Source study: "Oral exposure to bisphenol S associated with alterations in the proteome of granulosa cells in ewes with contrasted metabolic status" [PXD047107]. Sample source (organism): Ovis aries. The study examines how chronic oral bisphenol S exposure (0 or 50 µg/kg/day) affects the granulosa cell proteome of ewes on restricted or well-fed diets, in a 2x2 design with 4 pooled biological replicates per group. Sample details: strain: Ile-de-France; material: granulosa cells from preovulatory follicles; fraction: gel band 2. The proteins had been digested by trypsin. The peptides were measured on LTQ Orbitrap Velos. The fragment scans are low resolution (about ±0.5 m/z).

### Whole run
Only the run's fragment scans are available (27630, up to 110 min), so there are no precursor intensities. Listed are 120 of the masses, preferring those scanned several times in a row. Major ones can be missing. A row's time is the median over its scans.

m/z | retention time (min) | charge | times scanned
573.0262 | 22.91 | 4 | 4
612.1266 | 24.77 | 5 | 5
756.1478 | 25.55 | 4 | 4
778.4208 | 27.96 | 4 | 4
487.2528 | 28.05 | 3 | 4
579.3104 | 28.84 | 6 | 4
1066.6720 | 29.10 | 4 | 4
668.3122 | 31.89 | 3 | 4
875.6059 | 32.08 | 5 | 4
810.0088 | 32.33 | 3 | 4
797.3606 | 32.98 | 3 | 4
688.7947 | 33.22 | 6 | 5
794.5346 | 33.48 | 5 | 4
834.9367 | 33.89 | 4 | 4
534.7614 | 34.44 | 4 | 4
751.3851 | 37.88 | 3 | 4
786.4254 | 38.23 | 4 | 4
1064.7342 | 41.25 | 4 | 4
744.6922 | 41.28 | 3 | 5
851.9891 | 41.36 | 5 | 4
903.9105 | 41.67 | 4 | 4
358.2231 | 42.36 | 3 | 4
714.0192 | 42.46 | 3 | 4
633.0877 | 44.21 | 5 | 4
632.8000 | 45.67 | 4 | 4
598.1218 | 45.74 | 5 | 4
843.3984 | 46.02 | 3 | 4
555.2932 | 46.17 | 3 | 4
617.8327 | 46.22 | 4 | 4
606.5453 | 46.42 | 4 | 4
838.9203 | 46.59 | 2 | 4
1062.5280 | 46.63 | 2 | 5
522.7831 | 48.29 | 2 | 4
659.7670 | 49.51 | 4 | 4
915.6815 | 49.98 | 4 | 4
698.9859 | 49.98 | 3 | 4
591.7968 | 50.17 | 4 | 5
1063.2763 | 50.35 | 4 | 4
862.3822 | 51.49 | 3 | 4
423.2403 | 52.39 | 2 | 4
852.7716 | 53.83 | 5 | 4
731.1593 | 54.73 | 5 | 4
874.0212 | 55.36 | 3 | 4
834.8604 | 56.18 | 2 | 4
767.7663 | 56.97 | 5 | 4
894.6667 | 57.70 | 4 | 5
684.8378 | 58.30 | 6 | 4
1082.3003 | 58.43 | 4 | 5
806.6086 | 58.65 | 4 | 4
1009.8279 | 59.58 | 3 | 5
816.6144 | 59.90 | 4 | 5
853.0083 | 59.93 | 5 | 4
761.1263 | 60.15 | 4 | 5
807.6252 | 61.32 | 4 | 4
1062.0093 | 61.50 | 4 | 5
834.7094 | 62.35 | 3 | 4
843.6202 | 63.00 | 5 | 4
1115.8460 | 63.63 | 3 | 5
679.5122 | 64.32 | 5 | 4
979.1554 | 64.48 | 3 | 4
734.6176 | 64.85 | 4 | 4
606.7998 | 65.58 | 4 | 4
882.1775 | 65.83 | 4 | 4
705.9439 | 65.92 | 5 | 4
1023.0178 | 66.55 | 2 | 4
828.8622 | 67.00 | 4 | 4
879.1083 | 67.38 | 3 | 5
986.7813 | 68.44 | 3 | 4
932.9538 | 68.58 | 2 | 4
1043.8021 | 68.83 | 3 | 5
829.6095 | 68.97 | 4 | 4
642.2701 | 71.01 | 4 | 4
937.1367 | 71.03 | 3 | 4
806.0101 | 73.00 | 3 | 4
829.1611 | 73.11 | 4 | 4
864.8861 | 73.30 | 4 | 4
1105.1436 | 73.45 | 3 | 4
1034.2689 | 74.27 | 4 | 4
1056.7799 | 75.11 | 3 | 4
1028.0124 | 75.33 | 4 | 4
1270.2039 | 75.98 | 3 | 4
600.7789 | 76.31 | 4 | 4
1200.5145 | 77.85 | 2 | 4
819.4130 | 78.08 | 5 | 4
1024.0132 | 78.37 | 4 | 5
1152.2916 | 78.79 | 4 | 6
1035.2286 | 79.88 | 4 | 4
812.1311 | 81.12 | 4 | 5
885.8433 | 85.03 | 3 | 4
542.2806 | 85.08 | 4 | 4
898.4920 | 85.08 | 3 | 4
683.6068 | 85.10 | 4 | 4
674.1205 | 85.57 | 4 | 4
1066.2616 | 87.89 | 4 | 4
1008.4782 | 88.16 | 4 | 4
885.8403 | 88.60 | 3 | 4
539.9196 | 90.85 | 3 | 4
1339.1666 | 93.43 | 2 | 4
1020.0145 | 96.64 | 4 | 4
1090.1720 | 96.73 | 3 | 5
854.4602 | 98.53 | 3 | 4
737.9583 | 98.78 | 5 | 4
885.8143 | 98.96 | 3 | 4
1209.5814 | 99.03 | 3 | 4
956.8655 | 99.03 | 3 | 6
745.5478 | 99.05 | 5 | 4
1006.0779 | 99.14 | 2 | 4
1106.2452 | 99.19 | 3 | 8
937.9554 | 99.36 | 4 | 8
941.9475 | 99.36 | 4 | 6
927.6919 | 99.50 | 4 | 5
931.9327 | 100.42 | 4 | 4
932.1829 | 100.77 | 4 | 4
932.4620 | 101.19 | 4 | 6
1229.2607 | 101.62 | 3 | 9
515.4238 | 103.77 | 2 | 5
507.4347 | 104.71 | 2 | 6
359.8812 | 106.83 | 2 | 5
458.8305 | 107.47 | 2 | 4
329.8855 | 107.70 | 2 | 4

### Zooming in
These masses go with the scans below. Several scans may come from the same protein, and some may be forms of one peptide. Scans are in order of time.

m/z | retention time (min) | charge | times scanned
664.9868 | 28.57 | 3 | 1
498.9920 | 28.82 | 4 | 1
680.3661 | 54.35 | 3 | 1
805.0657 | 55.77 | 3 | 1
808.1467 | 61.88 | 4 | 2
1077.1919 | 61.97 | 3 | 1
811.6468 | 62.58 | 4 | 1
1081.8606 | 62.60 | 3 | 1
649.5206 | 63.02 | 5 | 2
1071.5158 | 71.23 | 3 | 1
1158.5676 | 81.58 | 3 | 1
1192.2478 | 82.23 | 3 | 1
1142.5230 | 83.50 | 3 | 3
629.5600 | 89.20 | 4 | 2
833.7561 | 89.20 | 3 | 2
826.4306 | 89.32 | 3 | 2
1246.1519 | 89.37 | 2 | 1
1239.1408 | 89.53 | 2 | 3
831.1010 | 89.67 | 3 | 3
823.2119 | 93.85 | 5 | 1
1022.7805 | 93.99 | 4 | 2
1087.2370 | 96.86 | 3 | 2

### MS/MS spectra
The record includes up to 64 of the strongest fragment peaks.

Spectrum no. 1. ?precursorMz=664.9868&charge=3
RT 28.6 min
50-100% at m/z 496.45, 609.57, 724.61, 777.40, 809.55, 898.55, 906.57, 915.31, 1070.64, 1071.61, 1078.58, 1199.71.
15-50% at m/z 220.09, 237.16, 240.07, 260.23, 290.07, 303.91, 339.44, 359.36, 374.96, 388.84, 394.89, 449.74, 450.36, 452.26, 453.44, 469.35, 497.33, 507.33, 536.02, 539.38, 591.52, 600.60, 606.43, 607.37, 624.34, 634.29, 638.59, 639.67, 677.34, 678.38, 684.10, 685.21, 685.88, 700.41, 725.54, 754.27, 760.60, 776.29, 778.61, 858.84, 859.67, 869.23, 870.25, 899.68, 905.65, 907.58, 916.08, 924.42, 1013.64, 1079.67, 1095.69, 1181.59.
Putative IDs:
1) QQTEHAVEGDC[Propionamide]DIHVLK, 90%
Source protein: Alpha-2-HS-glycoprotein (AHSG, P29701)
Matched peaks: 1070.64 -> y9, 496.45 -> y4, 609.57 -> y5, 898.55 -> y7, 724.61 -> y6, 1199.71 -> y10, 1071.61 -> y9 iso1, 678.38 -> b6-NH3, 260.23 -> y2, 453.44 -> b8-H2O++, 536.02 -> y9++, 359.36 -> y3, 754.27 -> y13++, 869.23 -> y15++, 591.52 -> y5-H2O or y10-H2O++, 469.35 -> b4-H2O, 684.10 -> b12-H2O++, 899.68 -> y7 iso1, 600.60 -> y10++, 624.34 -> b5, 497.33 -> y4 iso1, 507.33 -> y8++, 725.54 -> y6 iso1, 1013.64 -> y8, 1095.69 -> b10

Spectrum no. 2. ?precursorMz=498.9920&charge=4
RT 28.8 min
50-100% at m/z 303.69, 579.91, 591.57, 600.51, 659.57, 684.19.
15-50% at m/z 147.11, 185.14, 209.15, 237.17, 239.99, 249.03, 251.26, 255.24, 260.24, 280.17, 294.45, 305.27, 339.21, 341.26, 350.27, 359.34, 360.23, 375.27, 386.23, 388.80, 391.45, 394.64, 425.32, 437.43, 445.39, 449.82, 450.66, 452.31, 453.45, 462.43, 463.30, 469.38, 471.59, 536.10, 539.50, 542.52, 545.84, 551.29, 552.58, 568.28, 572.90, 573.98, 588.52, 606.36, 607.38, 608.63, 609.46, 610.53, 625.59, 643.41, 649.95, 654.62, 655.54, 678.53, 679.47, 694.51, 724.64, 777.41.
The same neutral mass as scan 1, at another charge and at about the same time. The peaks in common include scan 1's y2, y3, y5, y9++ and y10++.
Putative IDs:
1) QQTEHAVEGDC[Propionamide]DIHVLK, 75%
Source protein: Alpha-2-HS-glycoprotein (AHSG, P29701), if the peptide is right
Matched peaks: 600.51 -> y10++, 579.91 -> y15+++, 449.82 -> y7++, 536.10 -> y9++, 649.95 -> y11++, 359.34 -> y3, 305.27 -> y5++, 609.46 -> y5, 606.36 -> b5-H2O, 147.11 -> y1, 341.26 -> y3-H2O or b3-NH3, 260.24 -> y2, 462.43 -> b8++

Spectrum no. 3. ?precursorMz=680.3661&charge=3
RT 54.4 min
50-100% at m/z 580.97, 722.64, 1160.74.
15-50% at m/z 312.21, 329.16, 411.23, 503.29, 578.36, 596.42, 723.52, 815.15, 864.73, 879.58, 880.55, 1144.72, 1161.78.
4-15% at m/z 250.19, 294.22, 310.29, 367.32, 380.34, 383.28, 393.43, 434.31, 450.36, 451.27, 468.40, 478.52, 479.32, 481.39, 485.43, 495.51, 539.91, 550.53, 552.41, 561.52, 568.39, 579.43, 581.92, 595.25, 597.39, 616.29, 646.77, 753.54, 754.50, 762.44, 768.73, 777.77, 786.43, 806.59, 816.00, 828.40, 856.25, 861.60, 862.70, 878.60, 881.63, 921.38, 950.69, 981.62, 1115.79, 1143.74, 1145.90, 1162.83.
Putative IDs:
1) TPIVGQPSVPGGPVHLC[Propionamide]PGR, 90%
Source protein: Alpha-2-HS-glycoprotein (AHSG, P29701)
Matched peaks: 722.64 -> y14++, 580.97 -> y11++, 1160.74 -> y11, 815.15 -> y16++, 578.36 -> b6-H2O, 864.73 -> y17++, 879.58 -> b9, 596.42 -> b6, 312.21 -> b3, 1161.78 -> y11 iso1, 411.23 -> b4, 503.29 -> y4, 329.16 -> y3, 579.43 -> b6-H2O iso1, 753.54 -> y6, 616.29 -> y5, 294.22 -> b3-H2O, 597.39 -> b6 iso1, 450.36 -> b5-H2O, 568.39 -> a6, 383.28 -> a4, 921.38 -> y18++, 861.60 -> b9-H2O, 762.44 -> b8-H2O, 786.43 -> y15++, 468.40 -> b5, 393.43 -> b4-H2O

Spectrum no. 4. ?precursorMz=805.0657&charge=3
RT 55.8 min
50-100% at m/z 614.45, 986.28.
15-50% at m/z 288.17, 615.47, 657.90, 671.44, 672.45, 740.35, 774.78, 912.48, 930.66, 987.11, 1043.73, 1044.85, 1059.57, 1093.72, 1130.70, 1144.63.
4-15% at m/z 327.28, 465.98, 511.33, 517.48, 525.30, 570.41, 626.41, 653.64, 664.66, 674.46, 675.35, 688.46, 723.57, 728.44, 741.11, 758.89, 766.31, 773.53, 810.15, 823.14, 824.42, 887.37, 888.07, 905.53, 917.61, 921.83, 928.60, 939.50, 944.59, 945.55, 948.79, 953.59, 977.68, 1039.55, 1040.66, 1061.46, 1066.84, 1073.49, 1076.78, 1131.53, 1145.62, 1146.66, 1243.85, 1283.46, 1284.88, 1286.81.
Putative IDs:
1) EVVDPTKC[Carbamidomethyl]NLLAEKQYGFC[Propionamide]K, 35%
Source protein: Alpha-2-HS-glycoprotein (AHSG, P29701), if the peptide is right
Matched peaks: 986.28 -> y16++, 657.90 -> y16+++, 1043.73 -> y17++ or b9, 1144.63 -> y9, 912.48 -> b8-NH3, 1073.49 -> y8, 823.14 -> y13++, 944.59 -> y7, 688.46 -> y5, 1145.62 -> y9 iso1, 525.30 -> y4, 626.41 -> b11-H2O++, 887.37 -> y14++, 928.60 -> y15-H2O++

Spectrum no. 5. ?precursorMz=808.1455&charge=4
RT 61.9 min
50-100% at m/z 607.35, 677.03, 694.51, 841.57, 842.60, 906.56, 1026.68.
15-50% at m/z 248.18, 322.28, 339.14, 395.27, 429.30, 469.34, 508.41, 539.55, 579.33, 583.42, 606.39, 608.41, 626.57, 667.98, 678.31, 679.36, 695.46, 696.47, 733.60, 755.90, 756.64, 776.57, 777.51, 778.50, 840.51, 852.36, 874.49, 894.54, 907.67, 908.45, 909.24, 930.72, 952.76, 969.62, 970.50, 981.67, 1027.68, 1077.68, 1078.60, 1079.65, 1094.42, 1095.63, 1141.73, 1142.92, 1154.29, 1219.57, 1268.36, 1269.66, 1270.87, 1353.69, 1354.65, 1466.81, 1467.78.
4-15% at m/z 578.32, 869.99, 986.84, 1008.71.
Putative IDs:
1) QQTEHAVEGDC[Carbamidomethyl]DIHVLKQDGQFSVLFTK, 99%
Source protein: Alpha-2-HS-glycoprotein (AHSG, P29701)
Matched peaks: 1026.68 -> y9, 841.57 -> y7, 607.35 -> y5 or b5-NH3, 694.51 -> y6, 842.60 -> y7 iso1, 606.39 -> b5-H2O, 1027.68 -> y9 iso1, 969.62 -> y8, 1141.73 -> y10, 930.72 -> y16++, 583.42 -> y15+++, 1154.29 -> y20++, 1269.66 -> y11, 508.41 -> y4, 395.27 -> y3, 970.50 -> y8 iso1, 248.18 -> y2, 469.34 -> b4-H2O, 1268.36 -> y22++, 1008.71 -> y9-H2O

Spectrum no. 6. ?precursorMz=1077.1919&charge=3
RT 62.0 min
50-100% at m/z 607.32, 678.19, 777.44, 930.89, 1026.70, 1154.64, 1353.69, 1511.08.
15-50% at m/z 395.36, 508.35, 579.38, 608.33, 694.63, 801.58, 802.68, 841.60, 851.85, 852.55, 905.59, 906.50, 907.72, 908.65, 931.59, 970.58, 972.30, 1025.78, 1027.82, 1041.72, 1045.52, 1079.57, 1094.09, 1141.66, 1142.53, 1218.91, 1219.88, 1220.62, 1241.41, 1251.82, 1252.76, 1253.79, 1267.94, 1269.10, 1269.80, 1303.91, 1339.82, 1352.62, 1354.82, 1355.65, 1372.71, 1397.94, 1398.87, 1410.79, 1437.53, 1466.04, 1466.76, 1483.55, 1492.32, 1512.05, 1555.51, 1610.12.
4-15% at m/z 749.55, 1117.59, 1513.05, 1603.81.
The same neutral mass as scan 5, in a different charge state and at about the same time. The peaks in common include that scan's y3, y4, y6, y7, y9, y10, y11 and y16++.
Putative IDs:
1) QQTEHAVEGDC[Carbamidomethyl]DIHVLKQDGQFSVLFTK, 99%
Source protein: Alpha-2-HS-glycoprotein (AHSG, P29701)
Matched peaks: 1511.08 -> y13, 1026.70 -> y9, 607.32 -> y5, 930.89 -> y16++, 777.44 -> b7-NH3, 1512.05 -> y13 iso1, 1397.94 -> y12, 1141.66 -> y10, 1027.82 -> y9 iso1, 1269.80 -> y11, 972.30 -> b17-H2O++, 1466.76 -> b13-NH3, 1352.62 -> b12-H2O or b24-H2O++, 906.50 -> b8-NH3, 1398.87 -> y12 iso1, 694.63 -> y6, 508.35 -> y4, 608.33 -> y5 iso1, 841.60 -> y7, 395.36 -> y3, 1218.91 -> y21++, 1251.82 -> y11-H2O, 1610.12 -> y14, 905.59 -> b8-H2O, 1142.53 -> y10 iso1

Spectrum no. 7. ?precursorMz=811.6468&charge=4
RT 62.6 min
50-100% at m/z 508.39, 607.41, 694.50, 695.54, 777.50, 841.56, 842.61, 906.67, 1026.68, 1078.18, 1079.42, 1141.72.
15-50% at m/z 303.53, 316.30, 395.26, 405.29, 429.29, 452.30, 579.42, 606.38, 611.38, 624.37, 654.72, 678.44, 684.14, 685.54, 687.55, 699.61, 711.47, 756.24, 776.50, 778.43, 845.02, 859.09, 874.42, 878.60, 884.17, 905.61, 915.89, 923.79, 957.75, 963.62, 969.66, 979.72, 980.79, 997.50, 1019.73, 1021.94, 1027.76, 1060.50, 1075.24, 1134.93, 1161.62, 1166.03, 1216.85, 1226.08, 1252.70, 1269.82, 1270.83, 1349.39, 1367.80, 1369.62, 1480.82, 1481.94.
Compared with scan 6, the neutral mass is about 14.00 Da heavier. The peaks in common include that scan's y3, y4, y5, y6, y7, y9, y10 and y11. Shifted by that mass, divided by the ion's charge: that scan's y21++ to 1226.08.
Putative IDs:
1) QQTEHAVEGDC[Propionamide]DIHVLKQDGQFSVLFTK, 65%
Source protein: Alpha-2-HS-glycoprotein (AHSG, P29701), if the peptide is right
Matched peaks: 694.50 -> y6, 841.56 -> y7, 1026.68 -> y9, 777.50 -> b7-NH3, 607.41 -> y5, 508.39 -> y4, 695.54 -> y6 iso1, 1141.72 -> y10, 1027.76 -> y9 iso1, 678.44 -> b6-NH3, 1226.08 -> y21++, 606.38 -> b5-H2O, 776.50 -> b7-H2O, 1269.82 -> y11, 699.61 -> y12++, 395.26 -> y3, 778.43 -> b7-NH3 iso1, 874.42 -> y15++ or y23+++, 624.37 -> b5, 1252.70 -> y11-NH3 or b11-NH3, 969.66 -> y8, 905.61 -> b8-H2O, 1216.85 -> y21-H2O++, 1075.24 -> y18++, 1270.83 -> y11 iso1

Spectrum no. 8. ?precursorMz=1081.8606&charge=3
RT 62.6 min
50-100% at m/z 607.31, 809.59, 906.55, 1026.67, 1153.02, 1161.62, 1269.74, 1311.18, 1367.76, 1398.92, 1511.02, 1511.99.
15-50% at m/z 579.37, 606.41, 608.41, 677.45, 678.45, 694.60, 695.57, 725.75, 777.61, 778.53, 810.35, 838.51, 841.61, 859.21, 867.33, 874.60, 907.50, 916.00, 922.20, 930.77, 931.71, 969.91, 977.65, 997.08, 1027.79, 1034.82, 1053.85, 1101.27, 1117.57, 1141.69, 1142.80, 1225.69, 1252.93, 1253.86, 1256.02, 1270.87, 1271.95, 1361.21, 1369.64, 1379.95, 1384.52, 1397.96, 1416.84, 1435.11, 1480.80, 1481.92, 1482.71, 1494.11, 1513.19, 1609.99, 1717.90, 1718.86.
Against scan 6, this peptide measures about 14.01 Da heavier. Shared peaks include that scan's y7, y9, y10, y11, y12, y13, y14 and y16++. Shifted by that mass, divided by the ion's charge: scan 6's y21++ to 1225.69.
Putative IDs:
1) QQTEHAVEGDC[Propionamide]DIHVLKQDGQFSVLFTK, 70%
Source protein: Alpha-2-HS-glycoprotein (AHSG, P29701), if the peptide is right
Matched peaks: 1026.67 -> y9, 1511.02 -> y13, 1269.74 -> y11, 607.31 -> y5, 1511.99 -> y13 iso1, 1397.96 -> y12, 1027.79 -> y9 iso1, 1141.69 -> y10, 1142.80 -> y10 iso1, 841.61 -> y7, 930.77 -> y16++, 1384.52 -> b12, 677.45 -> b6-H2O or y6-NH3, 1609.99 -> y14, 608.41 -> y5 iso1, 1270.87 -> y11 iso1, 695.57 -> b6, 606.41 -> b5-H2O, 694.60 -> y6, 867.33 -> b15++, 1225.69 -> y21++

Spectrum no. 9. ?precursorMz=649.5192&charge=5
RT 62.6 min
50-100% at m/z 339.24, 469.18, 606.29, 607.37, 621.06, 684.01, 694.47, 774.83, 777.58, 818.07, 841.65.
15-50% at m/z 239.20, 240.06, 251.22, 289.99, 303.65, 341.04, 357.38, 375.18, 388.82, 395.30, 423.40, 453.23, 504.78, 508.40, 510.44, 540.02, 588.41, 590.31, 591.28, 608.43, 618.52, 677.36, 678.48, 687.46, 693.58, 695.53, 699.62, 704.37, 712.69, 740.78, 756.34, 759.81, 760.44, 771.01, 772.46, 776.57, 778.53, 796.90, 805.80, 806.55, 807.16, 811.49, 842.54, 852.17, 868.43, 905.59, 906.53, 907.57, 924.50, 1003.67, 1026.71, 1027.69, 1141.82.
Putative IDs:
1) QQTEHAVE[Methyl]GDC[Carbamidomethyl]DIHVLKQDGQFSVLFTK, 30%
2) QQTEHAVEGD[Methyl]C[Carbamidomethyl]DIHVLKQDGQFSVLFTK, 25%
3) QQTEHAVEGDC[Carbamidomethyl]D[Methyl]IHVLKQDGQFSVLFTK, 25%
Source protein: Alpha-2-HS-glycoprotein (AHSG, P29701), if the peptide is right
Matched peaks (best match): 841.65 -> y7, 818.07 -> b14++, 606.29 -> b5-H2O, 694.47 -> y6, 621.06 -> y16+++, 842.54 -> y7 iso1, 508.40 -> y4, 1026.71 -> y9, 395.30 -> y3, 239.20 -> b2-H2O, 1027.69 -> y9 iso1, 695.53 -> y6 iso1, 805.80 -> y14++, 712.69 -> y18+++, 699.62 -> y12++

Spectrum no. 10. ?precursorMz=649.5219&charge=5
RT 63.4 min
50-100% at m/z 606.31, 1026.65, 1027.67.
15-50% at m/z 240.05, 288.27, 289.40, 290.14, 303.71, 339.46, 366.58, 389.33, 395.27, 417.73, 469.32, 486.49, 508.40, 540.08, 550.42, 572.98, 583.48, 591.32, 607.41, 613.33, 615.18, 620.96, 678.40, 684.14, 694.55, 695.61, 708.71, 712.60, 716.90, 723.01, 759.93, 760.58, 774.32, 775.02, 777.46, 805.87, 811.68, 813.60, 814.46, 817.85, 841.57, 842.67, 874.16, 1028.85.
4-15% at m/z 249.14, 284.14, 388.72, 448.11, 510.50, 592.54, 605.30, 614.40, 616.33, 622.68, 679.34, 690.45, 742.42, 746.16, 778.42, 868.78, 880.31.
Putative IDs:
1) QQTEHAVEGDC[Propionamide]DIHVLKQDGQFSVLFTK, 35%
Source protein: Alpha-2-HS-glycoprotein (AHSG, P29701), if the peptide is right
Matched peaks: 1026.65 -> y9, 1027.67 -> y9 iso1, 606.31 -> b5-H2O, 841.57 -> y7, 607.41 -> y5, 817.85 -> b14++ or y21+++, 620.96 -> y16+++, 694.55 -> y6, 777.46 -> b7-NH3, 805.87 -> y14++, 678.40 -> b6-NH3, 842.67 -> y7 iso1, 508.40 -> y4, 469.32 -> b4-H2O, 395.27 -> y3, 778.42 -> b7-NH3 iso1, 679.34 -> b6-NH3 iso1

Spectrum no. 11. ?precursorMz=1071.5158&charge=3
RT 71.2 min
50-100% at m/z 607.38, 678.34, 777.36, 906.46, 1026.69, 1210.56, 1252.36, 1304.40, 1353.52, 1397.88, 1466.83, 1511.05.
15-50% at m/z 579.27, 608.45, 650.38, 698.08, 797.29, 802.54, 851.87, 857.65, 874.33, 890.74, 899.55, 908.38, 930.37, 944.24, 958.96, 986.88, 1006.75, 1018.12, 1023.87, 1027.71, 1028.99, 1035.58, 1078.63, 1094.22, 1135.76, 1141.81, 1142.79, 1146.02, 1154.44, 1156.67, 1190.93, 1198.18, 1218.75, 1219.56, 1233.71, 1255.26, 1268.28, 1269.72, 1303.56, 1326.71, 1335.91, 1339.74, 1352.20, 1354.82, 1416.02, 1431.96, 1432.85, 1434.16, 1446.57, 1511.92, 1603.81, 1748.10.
Against scan 5, this peptide measures about 17.03 Da lighter. The peaks in common include that scan's y9, y10, y11, y16++, y20++ and y22++.
Putative IDs:
1) [Gln->pyro-Glu]-QQTEHAVEGDC[Carbamidomethyl]DIHVLKQDGQFSVLFTK, 99%
Source protein: Alpha-2-HS-glycoprotein (AHSG, P29701)
Matched peaks: 1353.52 -> b12 or b24++, 607.38 -> y5 or b5, 678.34 -> b6, 1397.88 -> y12, 1511.05 -> y13, 1466.83 -> b13, 777.36 -> b7, 1026.69 -> y9, 906.46 -> b8, 1269.72 -> y11, 1027.71 -> y9 iso1, 851.87 -> b15++, 1303.56 -> b23++ or y23++, 1154.44 -> y20++, 1141.81 -> y10, 1511.92 -> y13 iso1, 874.33 -> y15++, 650.38 -> a6, 802.54 -> b14++, 930.37 -> y16++, 1094.22 -> b19++, 1078.63 -> b10, 1142.79 -> y10 iso1, 1218.75 -> y21++, 899.55 -> b16-H2O++, 1268.28 -> y22++, 908.38 -> b16++, 1603.81 -> b14

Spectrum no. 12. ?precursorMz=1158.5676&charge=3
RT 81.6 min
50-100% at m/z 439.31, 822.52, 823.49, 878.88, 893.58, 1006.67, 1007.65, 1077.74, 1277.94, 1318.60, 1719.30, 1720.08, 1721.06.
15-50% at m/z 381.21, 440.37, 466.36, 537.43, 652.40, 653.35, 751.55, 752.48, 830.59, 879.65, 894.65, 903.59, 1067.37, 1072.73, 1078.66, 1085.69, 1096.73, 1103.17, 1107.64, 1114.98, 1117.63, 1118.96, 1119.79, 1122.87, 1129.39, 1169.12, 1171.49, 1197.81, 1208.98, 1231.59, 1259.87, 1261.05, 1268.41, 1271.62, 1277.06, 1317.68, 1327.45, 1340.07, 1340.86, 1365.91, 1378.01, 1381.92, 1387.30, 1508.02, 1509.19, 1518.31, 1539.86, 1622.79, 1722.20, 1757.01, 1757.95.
Putative IDs:
1) IPLDPIAGYKEPAC[Carbamidomethyl]DDPDTEQAALAAVDYINK, 90%
Source protein: Alpha-2-HS-glycoprotein (AHSG, P29701)
Matched peaks: 439.31 -> b4, 1077.74 -> y10, 1006.67 -> y9, 893.58 -> y8, 822.52 -> y7, 1007.65 -> y9 iso1, 878.88 -> b16++, 823.49 -> y7 iso1, 652.40 -> y5, 1197.81 -> b11, 751.55 -> y6, 1078.66 -> y10 iso1, 894.65 -> y8 iso1, 537.43 -> y4, 1518.31 -> y28++, 1365.91 -> b13, 440.37 -> b4 iso1, 752.48 -> y6 iso1, 653.35 -> y5 iso1, 1378.01 -> y25++

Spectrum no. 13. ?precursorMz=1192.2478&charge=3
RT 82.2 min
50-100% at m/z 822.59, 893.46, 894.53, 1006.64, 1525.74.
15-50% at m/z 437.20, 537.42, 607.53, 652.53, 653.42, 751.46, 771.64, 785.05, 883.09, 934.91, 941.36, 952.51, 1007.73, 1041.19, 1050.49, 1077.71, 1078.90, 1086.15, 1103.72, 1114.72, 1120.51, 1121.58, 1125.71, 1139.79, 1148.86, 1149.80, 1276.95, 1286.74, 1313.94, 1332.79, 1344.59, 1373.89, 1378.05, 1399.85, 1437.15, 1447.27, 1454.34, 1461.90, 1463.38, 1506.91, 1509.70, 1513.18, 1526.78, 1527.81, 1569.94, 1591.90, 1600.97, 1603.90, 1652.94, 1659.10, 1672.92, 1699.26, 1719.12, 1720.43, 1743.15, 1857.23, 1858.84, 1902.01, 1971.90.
Putative IDs: no reliable match

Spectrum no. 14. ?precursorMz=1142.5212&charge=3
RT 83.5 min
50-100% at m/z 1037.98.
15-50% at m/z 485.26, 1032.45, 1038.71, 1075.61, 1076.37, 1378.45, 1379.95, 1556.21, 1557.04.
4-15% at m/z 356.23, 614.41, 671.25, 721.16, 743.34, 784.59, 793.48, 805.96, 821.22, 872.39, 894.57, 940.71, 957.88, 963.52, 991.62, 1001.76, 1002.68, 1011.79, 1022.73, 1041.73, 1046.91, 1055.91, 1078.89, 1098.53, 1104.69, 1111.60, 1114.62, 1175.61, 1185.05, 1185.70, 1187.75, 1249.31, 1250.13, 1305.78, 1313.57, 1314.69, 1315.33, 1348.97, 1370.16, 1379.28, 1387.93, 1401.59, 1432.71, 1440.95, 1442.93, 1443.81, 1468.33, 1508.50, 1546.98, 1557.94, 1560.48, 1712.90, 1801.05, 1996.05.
Putative IDs: not identified

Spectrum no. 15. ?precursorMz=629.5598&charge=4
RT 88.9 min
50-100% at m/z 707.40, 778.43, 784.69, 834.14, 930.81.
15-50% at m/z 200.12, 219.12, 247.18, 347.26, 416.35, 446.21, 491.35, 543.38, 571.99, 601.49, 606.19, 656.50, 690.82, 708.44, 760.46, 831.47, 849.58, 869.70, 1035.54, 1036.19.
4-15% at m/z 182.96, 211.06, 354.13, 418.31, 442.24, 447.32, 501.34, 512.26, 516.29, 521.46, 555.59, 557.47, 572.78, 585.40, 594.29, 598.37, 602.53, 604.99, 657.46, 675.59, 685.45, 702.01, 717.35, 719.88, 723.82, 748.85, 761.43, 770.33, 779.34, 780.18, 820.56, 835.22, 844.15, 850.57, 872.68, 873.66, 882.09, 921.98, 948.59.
Putative IDs:
1) AQFVPLPGSVSVEFAVAATDC[Carbamidomethyl]IAK + a calcium ion in place of two protons (+37.947 Da) (site open), 90%
Source protein: Alpha-2-HS-glycoprotein (AHSG, P29701)
Matched peaks: 784.69 -> b15++, 930.81 -> y18++, 834.14 -> b16++, 707.40 -> y6, 778.43 -> y7, 543.38 -> b5, 760.46 -> y14++, 831.47 -> y8-H2O, 656.50 -> b6, 849.58 -> y8, 869.70 -> b17++, 347.26 -> b3, 200.12 -> b2 or y2-H2O, 1035.54 -> y20++, 446.21 -> b4, 708.44 -> y6 iso1, 491.35 -> y4, 882.09 -> y17++, 779.34 -> y7 iso1, 418.31 -> a4, 675.59 -> b13++, 850.57 -> y8 iso1, 748.85 -> b14++, 948.59 -> y9, 657.46 -> b6 iso1, 447.32 -> b4 iso1, 844.15 -> y16-H2O++

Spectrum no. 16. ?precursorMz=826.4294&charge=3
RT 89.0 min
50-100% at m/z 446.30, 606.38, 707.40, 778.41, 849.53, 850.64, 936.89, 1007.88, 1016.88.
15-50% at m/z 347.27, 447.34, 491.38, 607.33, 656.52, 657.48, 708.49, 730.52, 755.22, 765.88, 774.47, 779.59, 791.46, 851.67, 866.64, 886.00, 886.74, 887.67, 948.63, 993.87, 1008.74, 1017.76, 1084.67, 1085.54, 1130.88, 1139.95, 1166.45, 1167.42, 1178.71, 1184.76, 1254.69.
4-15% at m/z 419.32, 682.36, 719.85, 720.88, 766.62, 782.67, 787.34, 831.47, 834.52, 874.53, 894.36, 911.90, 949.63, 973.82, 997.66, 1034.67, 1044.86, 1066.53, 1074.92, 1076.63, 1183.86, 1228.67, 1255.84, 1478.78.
Relative to scan 15, the neutral mass is about 37.94 Da lighter. Shared peaks include scan 15's b3, b4, y4, y6, y7, y8 and y9. Shifted by that mass, divided by the ion's charge: that scan's b15++ to 765.88, y18++ to 911.90, y20++ to 1016.88.
Putative IDs:
1) AQFVPLPGSVSVEFAVAATDC[Carbamidomethyl]IAK, 99%
Source protein: Alpha-2-HS-glycoprotein (AHSG, P29701)
Matched peaks: 778.41 -> y7, 446.30 -> b4, 707.40 -> y6, 1016.88 -> y20++, 849.53 -> y8, 606.38 -> y5, 936.89 -> b19++, 656.52 -> b13++ or b6, 779.59 -> y7 iso1, 1130.88 -> b22++, 886.00 -> b18++, 347.27 -> b3, 765.88 -> b15++, 1166.45 -> b23++, 948.63 -> y9, 1139.95 -> y22++, 607.33 -> y5 iso1, 491.38 -> y4, 447.34 -> b4 iso1, 708.49 -> y6 iso1, 831.47 -> y8-H2O, 949.63 -> y9 iso1, 834.52 -> y16++, 911.90 -> y18++

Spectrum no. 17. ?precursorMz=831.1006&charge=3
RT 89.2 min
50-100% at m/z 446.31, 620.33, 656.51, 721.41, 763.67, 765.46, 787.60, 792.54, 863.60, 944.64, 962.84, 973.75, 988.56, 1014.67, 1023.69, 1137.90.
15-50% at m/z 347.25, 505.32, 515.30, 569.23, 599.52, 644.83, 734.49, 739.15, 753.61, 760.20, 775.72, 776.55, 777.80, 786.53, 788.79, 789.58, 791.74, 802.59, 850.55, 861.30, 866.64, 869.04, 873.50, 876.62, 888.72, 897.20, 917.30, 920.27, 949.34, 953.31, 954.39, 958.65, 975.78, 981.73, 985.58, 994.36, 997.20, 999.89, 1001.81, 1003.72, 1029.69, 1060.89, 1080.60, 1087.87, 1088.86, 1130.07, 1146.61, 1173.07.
Against scan 16, the neutral mass is about 14.01 Da heavier. The peaks in common include that scan's b3, b4 and b15++. Moved by the same mass, divided by the ion's charge: scan 16's b22++ to 1137.90, y4 to 505.32, y5 to 620.33, y6 to 721.41, y7 to 792.54.
Putative IDs:
1) AQFVPLPGSVSVEFAVAATDC[Propionamide]IAK, 70%
Source protein: Alpha-2-HS-glycoprotein (AHSG, P29701), if the peptide is right
Matched peaks: 792.54 -> y7, 620.33 -> y5, 721.41 -> y6, 656.51 -> b6 or b13++, 446.31 -> b4, 1023.69 -> y20++, 1137.90 -> b22++, 863.60 -> y8, 765.46 -> b15++, 850.55 -> b17++, 994.36 -> b20++, 347.25 -> b3, 505.32 -> y4, 1146.61 -> y22++, 753.61 -> b7

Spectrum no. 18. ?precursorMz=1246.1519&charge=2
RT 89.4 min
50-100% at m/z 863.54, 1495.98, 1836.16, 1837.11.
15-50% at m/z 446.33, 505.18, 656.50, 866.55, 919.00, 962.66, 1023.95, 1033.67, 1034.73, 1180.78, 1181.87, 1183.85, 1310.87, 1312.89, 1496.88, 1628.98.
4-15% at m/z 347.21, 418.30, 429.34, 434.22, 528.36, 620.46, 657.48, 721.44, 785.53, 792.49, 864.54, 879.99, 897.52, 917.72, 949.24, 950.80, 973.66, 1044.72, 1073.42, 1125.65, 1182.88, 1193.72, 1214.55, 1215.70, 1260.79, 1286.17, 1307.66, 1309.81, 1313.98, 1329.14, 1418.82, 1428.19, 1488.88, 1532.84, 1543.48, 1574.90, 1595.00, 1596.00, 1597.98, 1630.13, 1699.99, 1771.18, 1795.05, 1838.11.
Compared with scan 16, this peptide measures about 14.02 Da heavier. The peaks in common include that scan's b3 and b4. Moved by the same mass: that scan's y5 to 620.46, y6 to 721.44, y7 to 792.49, y8 to 863.54, y9 to 962.66.
Putative IDs:
1) AQFVPLPGSVSVEFAVAATDC[Propionamide]IAK, 70%
Source protein: Alpha-2-HS-glycoprotein (AHSG, P29701), if the peptide is right
Matched peaks: 1836.16 -> y18, 1837.11 -> y18 iso1, 863.54 -> y8, 1495.98 -> y14, 1023.95 -> y20++, 656.50 -> b6, 1496.88 -> y14 iso1, 1180.78 -> y11, 1033.67 -> y10, 1181.87 -> y11 iso1, 446.33 -> b4, 1628.98 -> b16, 962.66 -> y9, 1309.81 -> y12, 792.49 -> y7, 418.30 -> a4, 1595.00 -> y15, 1771.18 -> b18, 1596.00 -> y15 iso1, 721.44 -> y6, 1630.13 -> b16 iso1, 1073.42 -> y21++, 347.21 -> b3, 864.54 -> y8 iso1, 429.34 -> b4-NH3, 620.46 -> y5, 1699.99 -> b17, 657.48 -> b6 iso1, 897.52 -> b9

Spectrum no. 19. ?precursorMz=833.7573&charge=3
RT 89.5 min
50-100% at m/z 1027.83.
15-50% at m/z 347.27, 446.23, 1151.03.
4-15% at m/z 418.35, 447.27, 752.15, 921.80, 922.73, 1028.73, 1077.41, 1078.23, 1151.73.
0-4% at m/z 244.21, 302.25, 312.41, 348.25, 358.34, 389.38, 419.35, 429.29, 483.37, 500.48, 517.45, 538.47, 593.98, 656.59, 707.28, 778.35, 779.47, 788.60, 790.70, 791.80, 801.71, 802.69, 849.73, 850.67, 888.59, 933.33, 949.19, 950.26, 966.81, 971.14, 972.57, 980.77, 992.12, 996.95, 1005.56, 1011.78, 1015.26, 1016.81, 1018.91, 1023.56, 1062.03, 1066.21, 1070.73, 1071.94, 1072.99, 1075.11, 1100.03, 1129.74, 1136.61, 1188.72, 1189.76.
Putative IDs:
1) AQFVPLPGSVSVEFAVAATDC[Carbamidomethyl]IAK with a sodium ion in place of a proton (+21.982 Da) (unlocalised), 40%
Source protein: Alpha-2-HS-glycoprotein (AHSG, P29701), if the peptide is right
Matched peaks: 1027.83 -> y20++, 446.23 -> b4, 1151.03 -> y22++, 347.27 -> b3, 1077.41 -> y21++, 922.73 -> y18++, 447.27 -> b4 iso1, 778.35 -> y7, 429.29 -> b4-NH3, 656.59 -> b6, 779.47 -> y7 iso1

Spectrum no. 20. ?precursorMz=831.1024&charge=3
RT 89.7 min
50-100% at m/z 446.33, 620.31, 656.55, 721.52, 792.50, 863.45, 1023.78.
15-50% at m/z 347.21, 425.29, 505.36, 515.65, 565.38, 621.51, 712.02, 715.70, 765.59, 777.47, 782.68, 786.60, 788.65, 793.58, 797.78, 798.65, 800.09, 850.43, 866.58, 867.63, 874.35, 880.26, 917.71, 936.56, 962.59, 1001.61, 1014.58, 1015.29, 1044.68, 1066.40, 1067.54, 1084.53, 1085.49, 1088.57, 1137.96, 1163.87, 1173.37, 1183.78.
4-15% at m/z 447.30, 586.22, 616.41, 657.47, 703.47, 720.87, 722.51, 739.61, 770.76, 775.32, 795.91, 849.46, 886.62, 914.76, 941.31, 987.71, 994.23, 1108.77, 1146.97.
Putative IDs:
1) AQFVPLPGSVSVEFAVAATDC[Propionamide]IAK, 40%
Source protein: Alpha-2-HS-glycoprotein (AHSG, P29701), if the peptide is right
Matched peaks: 1023.78 -> y20++, 792.50 -> y7, 721.52 -> y6, 656.55 -> b13++ or b6, 863.45 -> y8, 446.33 -> b4, 620.31 -> y5, 1137.96 -> b22++, 347.21 -> b3, 1173.37 -> b23++, 962.59 -> y9, 936.56 -> b19++, 793.58 -> y7 iso1, 621.51 -> y5 iso1, 505.36 -> y4, 765.59 -> b15++, 1146.97 -> y22++, 722.51 -> y6 iso1, 994.23 -> b20++, 447.30 -> b4 iso1, 703.47 -> y6-H2O

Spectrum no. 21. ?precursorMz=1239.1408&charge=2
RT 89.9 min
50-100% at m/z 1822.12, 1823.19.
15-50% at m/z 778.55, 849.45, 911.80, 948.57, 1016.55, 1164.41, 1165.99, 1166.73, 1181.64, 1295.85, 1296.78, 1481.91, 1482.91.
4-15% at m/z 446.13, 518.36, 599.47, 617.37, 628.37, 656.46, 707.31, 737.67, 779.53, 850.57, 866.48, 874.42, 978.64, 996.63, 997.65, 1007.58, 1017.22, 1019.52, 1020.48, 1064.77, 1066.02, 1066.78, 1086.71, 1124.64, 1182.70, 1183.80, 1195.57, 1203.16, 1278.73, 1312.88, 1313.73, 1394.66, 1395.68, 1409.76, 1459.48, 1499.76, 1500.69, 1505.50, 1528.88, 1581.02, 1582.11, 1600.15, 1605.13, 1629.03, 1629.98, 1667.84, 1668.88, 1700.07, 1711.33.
The same neutral mass as scan 16, at another charge. The peaks in common include that scan's b4, y6, y7, y8, y9, y18++ and y20++.
Putative IDs:
1) AQFVPLPGSVSVEFAVAATDC[Carbamidomethyl]IAK, 99%
Source protein: Alpha-2-HS-glycoprotein (AHSG, P29701)
Matched peaks: 1822.12 -> y18, 1823.19 -> y18 iso1, 1481.91 -> y14, 849.45 -> y8, 1295.85 -> y12, 1016.55 -> y20++, 948.57 -> y9, 778.55 -> y7, 1482.91 -> y14 iso1, 1166.73 -> y11, 911.80 -> y18++, 446.13 -> b4, 656.46 -> b6, 1581.02 -> y15, 1066.78 -> b11-NH3, 1582.11 -> y15 iso1, 707.31 -> y6, 850.57 -> y8 iso1, 628.37 -> a6, 1019.52 -> y10, 996.63 -> b10, 1668.88 -> y16 iso1, 978.64 -> b10-H2O, 1278.73 -> y12-NH3, 779.53 -> y7 iso1, 1700.07 -> b17, 1667.84 -> y16, 1629.03 -> b16, 1394.66 -> y13

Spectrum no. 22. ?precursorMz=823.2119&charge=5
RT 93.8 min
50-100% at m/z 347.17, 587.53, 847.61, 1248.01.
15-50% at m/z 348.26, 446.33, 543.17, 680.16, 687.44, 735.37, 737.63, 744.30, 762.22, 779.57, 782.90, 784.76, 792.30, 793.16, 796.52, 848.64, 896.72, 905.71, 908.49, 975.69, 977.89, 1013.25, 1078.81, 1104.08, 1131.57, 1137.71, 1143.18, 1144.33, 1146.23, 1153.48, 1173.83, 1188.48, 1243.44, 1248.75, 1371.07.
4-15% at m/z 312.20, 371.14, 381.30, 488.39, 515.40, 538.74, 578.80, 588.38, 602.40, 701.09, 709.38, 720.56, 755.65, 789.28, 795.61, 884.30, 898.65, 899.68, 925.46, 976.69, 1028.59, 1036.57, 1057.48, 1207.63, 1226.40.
Putative IDs:
1) AQFVPLPGSVSVEFAVAATDC[Carbamidomethyl]IAKEVVDPTKC[Carbamidomethyl]NLLAEK with a calcium ion in place of two protons (+37.947 Da) (unlocalised), 40%
Source protein: Alpha-2-HS-glycoprotein (AHSG, P29701), if the peptide is right
Matched peaks: 587.53 -> y10++, 347.17 -> y3 or b3, 847.61 -> y7, 1248.75 -> b24++, 975.69 -> y8, 848.64 -> y7 iso1, 446.33 -> b4, 687.44 -> y6, 1013.25 -> b20++, 543.17 -> b5, 1188.48 -> y21++, 1173.83 -> y10, 976.69 -> y8 iso1, 488.39 -> y8++

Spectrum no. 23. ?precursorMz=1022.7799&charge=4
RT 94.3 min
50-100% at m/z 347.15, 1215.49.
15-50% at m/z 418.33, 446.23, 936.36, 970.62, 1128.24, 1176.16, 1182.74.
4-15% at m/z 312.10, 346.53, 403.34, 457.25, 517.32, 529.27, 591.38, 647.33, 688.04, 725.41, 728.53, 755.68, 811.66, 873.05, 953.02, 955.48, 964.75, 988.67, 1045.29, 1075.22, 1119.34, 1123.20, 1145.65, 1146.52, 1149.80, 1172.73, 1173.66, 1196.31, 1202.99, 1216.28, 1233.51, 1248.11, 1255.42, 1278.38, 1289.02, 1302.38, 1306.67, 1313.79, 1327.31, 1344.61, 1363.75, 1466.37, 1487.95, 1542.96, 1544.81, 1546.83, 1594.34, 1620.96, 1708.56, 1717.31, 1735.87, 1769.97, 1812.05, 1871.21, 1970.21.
Putative IDs:
1) AQFVPLPGSVSVEFAVAATDC[Propionamide]IAKEVVDPTKC[Carbamidomethyl]NLLAEK, 30%
Source protein: Alpha-2-HS-glycoprotein (AHSG, P29701), if the peptide is right
Matched peaks: 347.15 -> y3 or b3, 446.23 -> b4, 418.33 -> a4, 936.36 -> b19++, 1182.74 -> b12 or y33+++, 1717.31 -> y32++, 1871.21 -> y35++ or b35++, 725.41 -> a7, 1306.67 -> y24-H2O++, 1248.11 -> y35+++ or b35+++, 964.75 -> y17++, 1546.83 -> y28++

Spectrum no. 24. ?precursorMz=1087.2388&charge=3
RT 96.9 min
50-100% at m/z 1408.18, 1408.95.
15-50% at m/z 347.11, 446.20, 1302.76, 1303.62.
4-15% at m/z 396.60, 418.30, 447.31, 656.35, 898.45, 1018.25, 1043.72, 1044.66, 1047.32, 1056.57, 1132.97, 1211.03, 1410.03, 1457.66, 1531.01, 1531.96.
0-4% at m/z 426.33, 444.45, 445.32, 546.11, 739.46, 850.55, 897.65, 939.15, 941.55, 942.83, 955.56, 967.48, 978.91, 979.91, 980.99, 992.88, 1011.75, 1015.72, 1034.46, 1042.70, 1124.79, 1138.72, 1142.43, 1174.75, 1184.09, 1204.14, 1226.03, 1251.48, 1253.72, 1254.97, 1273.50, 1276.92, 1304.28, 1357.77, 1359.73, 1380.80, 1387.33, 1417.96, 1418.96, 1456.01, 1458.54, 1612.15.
Putative IDs:
1) AQFVPLPGSVSVEFAVAATDC[Carbamidomethyl]IAKE[Methyl]VVDPTK, 10%
2) AQFVPLPGSVSVEFAVAATDC[Carbamidomethyl]IAKEVVD[Methyl]PTK, 10%
3) AQFVPLPGSVSVEFAVAATDC[Carbamidomethyl]IAK[Methyl]EVVDPTK, 10%
Source protein: Alpha-2-HS-glycoprotein (AHSG, P29701), if the peptide is right
Matched peaks (best match): 1408.18 -> y27++, 446.20 -> b4, 347.11 -> b3, 1302.76 -> y25++, 656.35 -> b6, 1531.01 -> y29++, 447.31 -> b4 iso1, 897.65 -> b9, 850.55 -> b17++

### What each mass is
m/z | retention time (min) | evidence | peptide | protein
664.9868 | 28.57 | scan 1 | QQTEHAVEGDC[Propionamide]DIHVLK | AHSG
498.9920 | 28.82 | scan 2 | QQTEHAVEGDC[Propionamide]DIHVLK (uncertain) | AHSG, if the peptide is right
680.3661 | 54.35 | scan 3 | TPIVGQPSVPGGPVHLC[Propionamide]PGR | AHSG
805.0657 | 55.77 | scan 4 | EVVDPTKC[Carbamidomethyl]NLLAEKQYGFC[Propionamide]K (only a guess) | AHSG, if the peptide is right
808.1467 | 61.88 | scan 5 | QQTEHAVEGDC[Carbamidomethyl]DIHVLKQDGQFSVLFTK | AHSG
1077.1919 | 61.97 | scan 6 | QQTEHAVEGDC[Carbamidomethyl]DIHVLKQDGQFSVLFTK | AHSG
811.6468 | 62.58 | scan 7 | QQTEHAVEGDC[Propionamide]DIHVLKQDGQFSVLFTK (uncertain) | AHSG, if the peptide is right
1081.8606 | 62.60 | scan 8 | QQTEHAVEGDC[Propionamide]DIHVLKQDGQFSVLFTK (uncertain) | AHSG, if the peptide is right
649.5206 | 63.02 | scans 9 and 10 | QQTEHAVEGDC[Propionamide]DIHVLKQDGQFSVLFTK (only a guess) | AHSG, if the peptide is right
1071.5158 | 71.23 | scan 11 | [Gln->pyro-Glu]-QQTEHAVEGDC[Carbamidomethyl]DIHVLKQDGQFSVLFTK | AHSG
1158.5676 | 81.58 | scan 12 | IPLDPIAGYKEPAC[Carbamidomethyl]DDPDTEQAALAAVDYINK | AHSG
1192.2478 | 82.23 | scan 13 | unknown | -
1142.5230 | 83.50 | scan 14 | unknown | -
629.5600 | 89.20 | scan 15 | AQFVPLPGSVSVEFAVAATDC[Carbamidomethyl]IAK with a calcium ion in place of two protons (+37.947 Da) (unlocalised) | AHSG
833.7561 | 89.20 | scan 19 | AQFVPLPGSVSVEFAVAATDC[Carbamidomethyl]IAK + a sodium ion in place of a proton (+21.982 Da) (site open) (only a guess) | AHSG, if the peptide is right
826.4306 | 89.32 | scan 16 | AQFVPLPGSVSVEFAVAATDC[Carbamidomethyl]IAK | AHSG
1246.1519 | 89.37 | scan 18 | AQFVPLPGSVSVEFAVAATDC[Propionamide]IAK (uncertain) | AHSG, if the peptide is right
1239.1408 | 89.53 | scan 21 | AQFVPLPGSVSVEFAVAATDC[Carbamidomethyl]IAK | AHSG
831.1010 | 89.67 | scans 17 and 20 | AQFVPLPGSVSVEFAVAATDC[Propionamide]IAK (uncertain) | AHSG, if the peptide is right
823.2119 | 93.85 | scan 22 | AQFVPLPGSVSVEFAVAATDC[Carbamidomethyl]IAKEVVDPTKC[Carbamidomethyl]NLLAEK with a calcium ion in place of two protons (+37.947 Da); the site is not settled (only a guess) | AHSG, if the peptide is right
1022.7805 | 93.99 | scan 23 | AQFVPLPGSVSVEFAVAATDC[Propionamide]IAKEVVDPTKC[Carbamidomethyl]NLLAEK (only a guess) | AHSG, if the peptide is right
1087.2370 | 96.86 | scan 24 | AQFVPLPGSVSVEFAVAATDC[Carbamidomethyl]IAKE[Methyl]VVDPTK (only a guess) | AHSG, if the peptide is right

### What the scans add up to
- Scans 1, 3, 5, 6, 11, 12, 15, 16 and 21: 5 peptides of Alpha-2-HS-glycoprotein (AHSG, P29701). These scans cover residues 19-50, 104-131, 188-211 and 339-358 of its 364 residues. Scans 2, 4, 7, 8, 9, 10, 17, 18, 19, 20, 22, 23 and 24 may belong here too.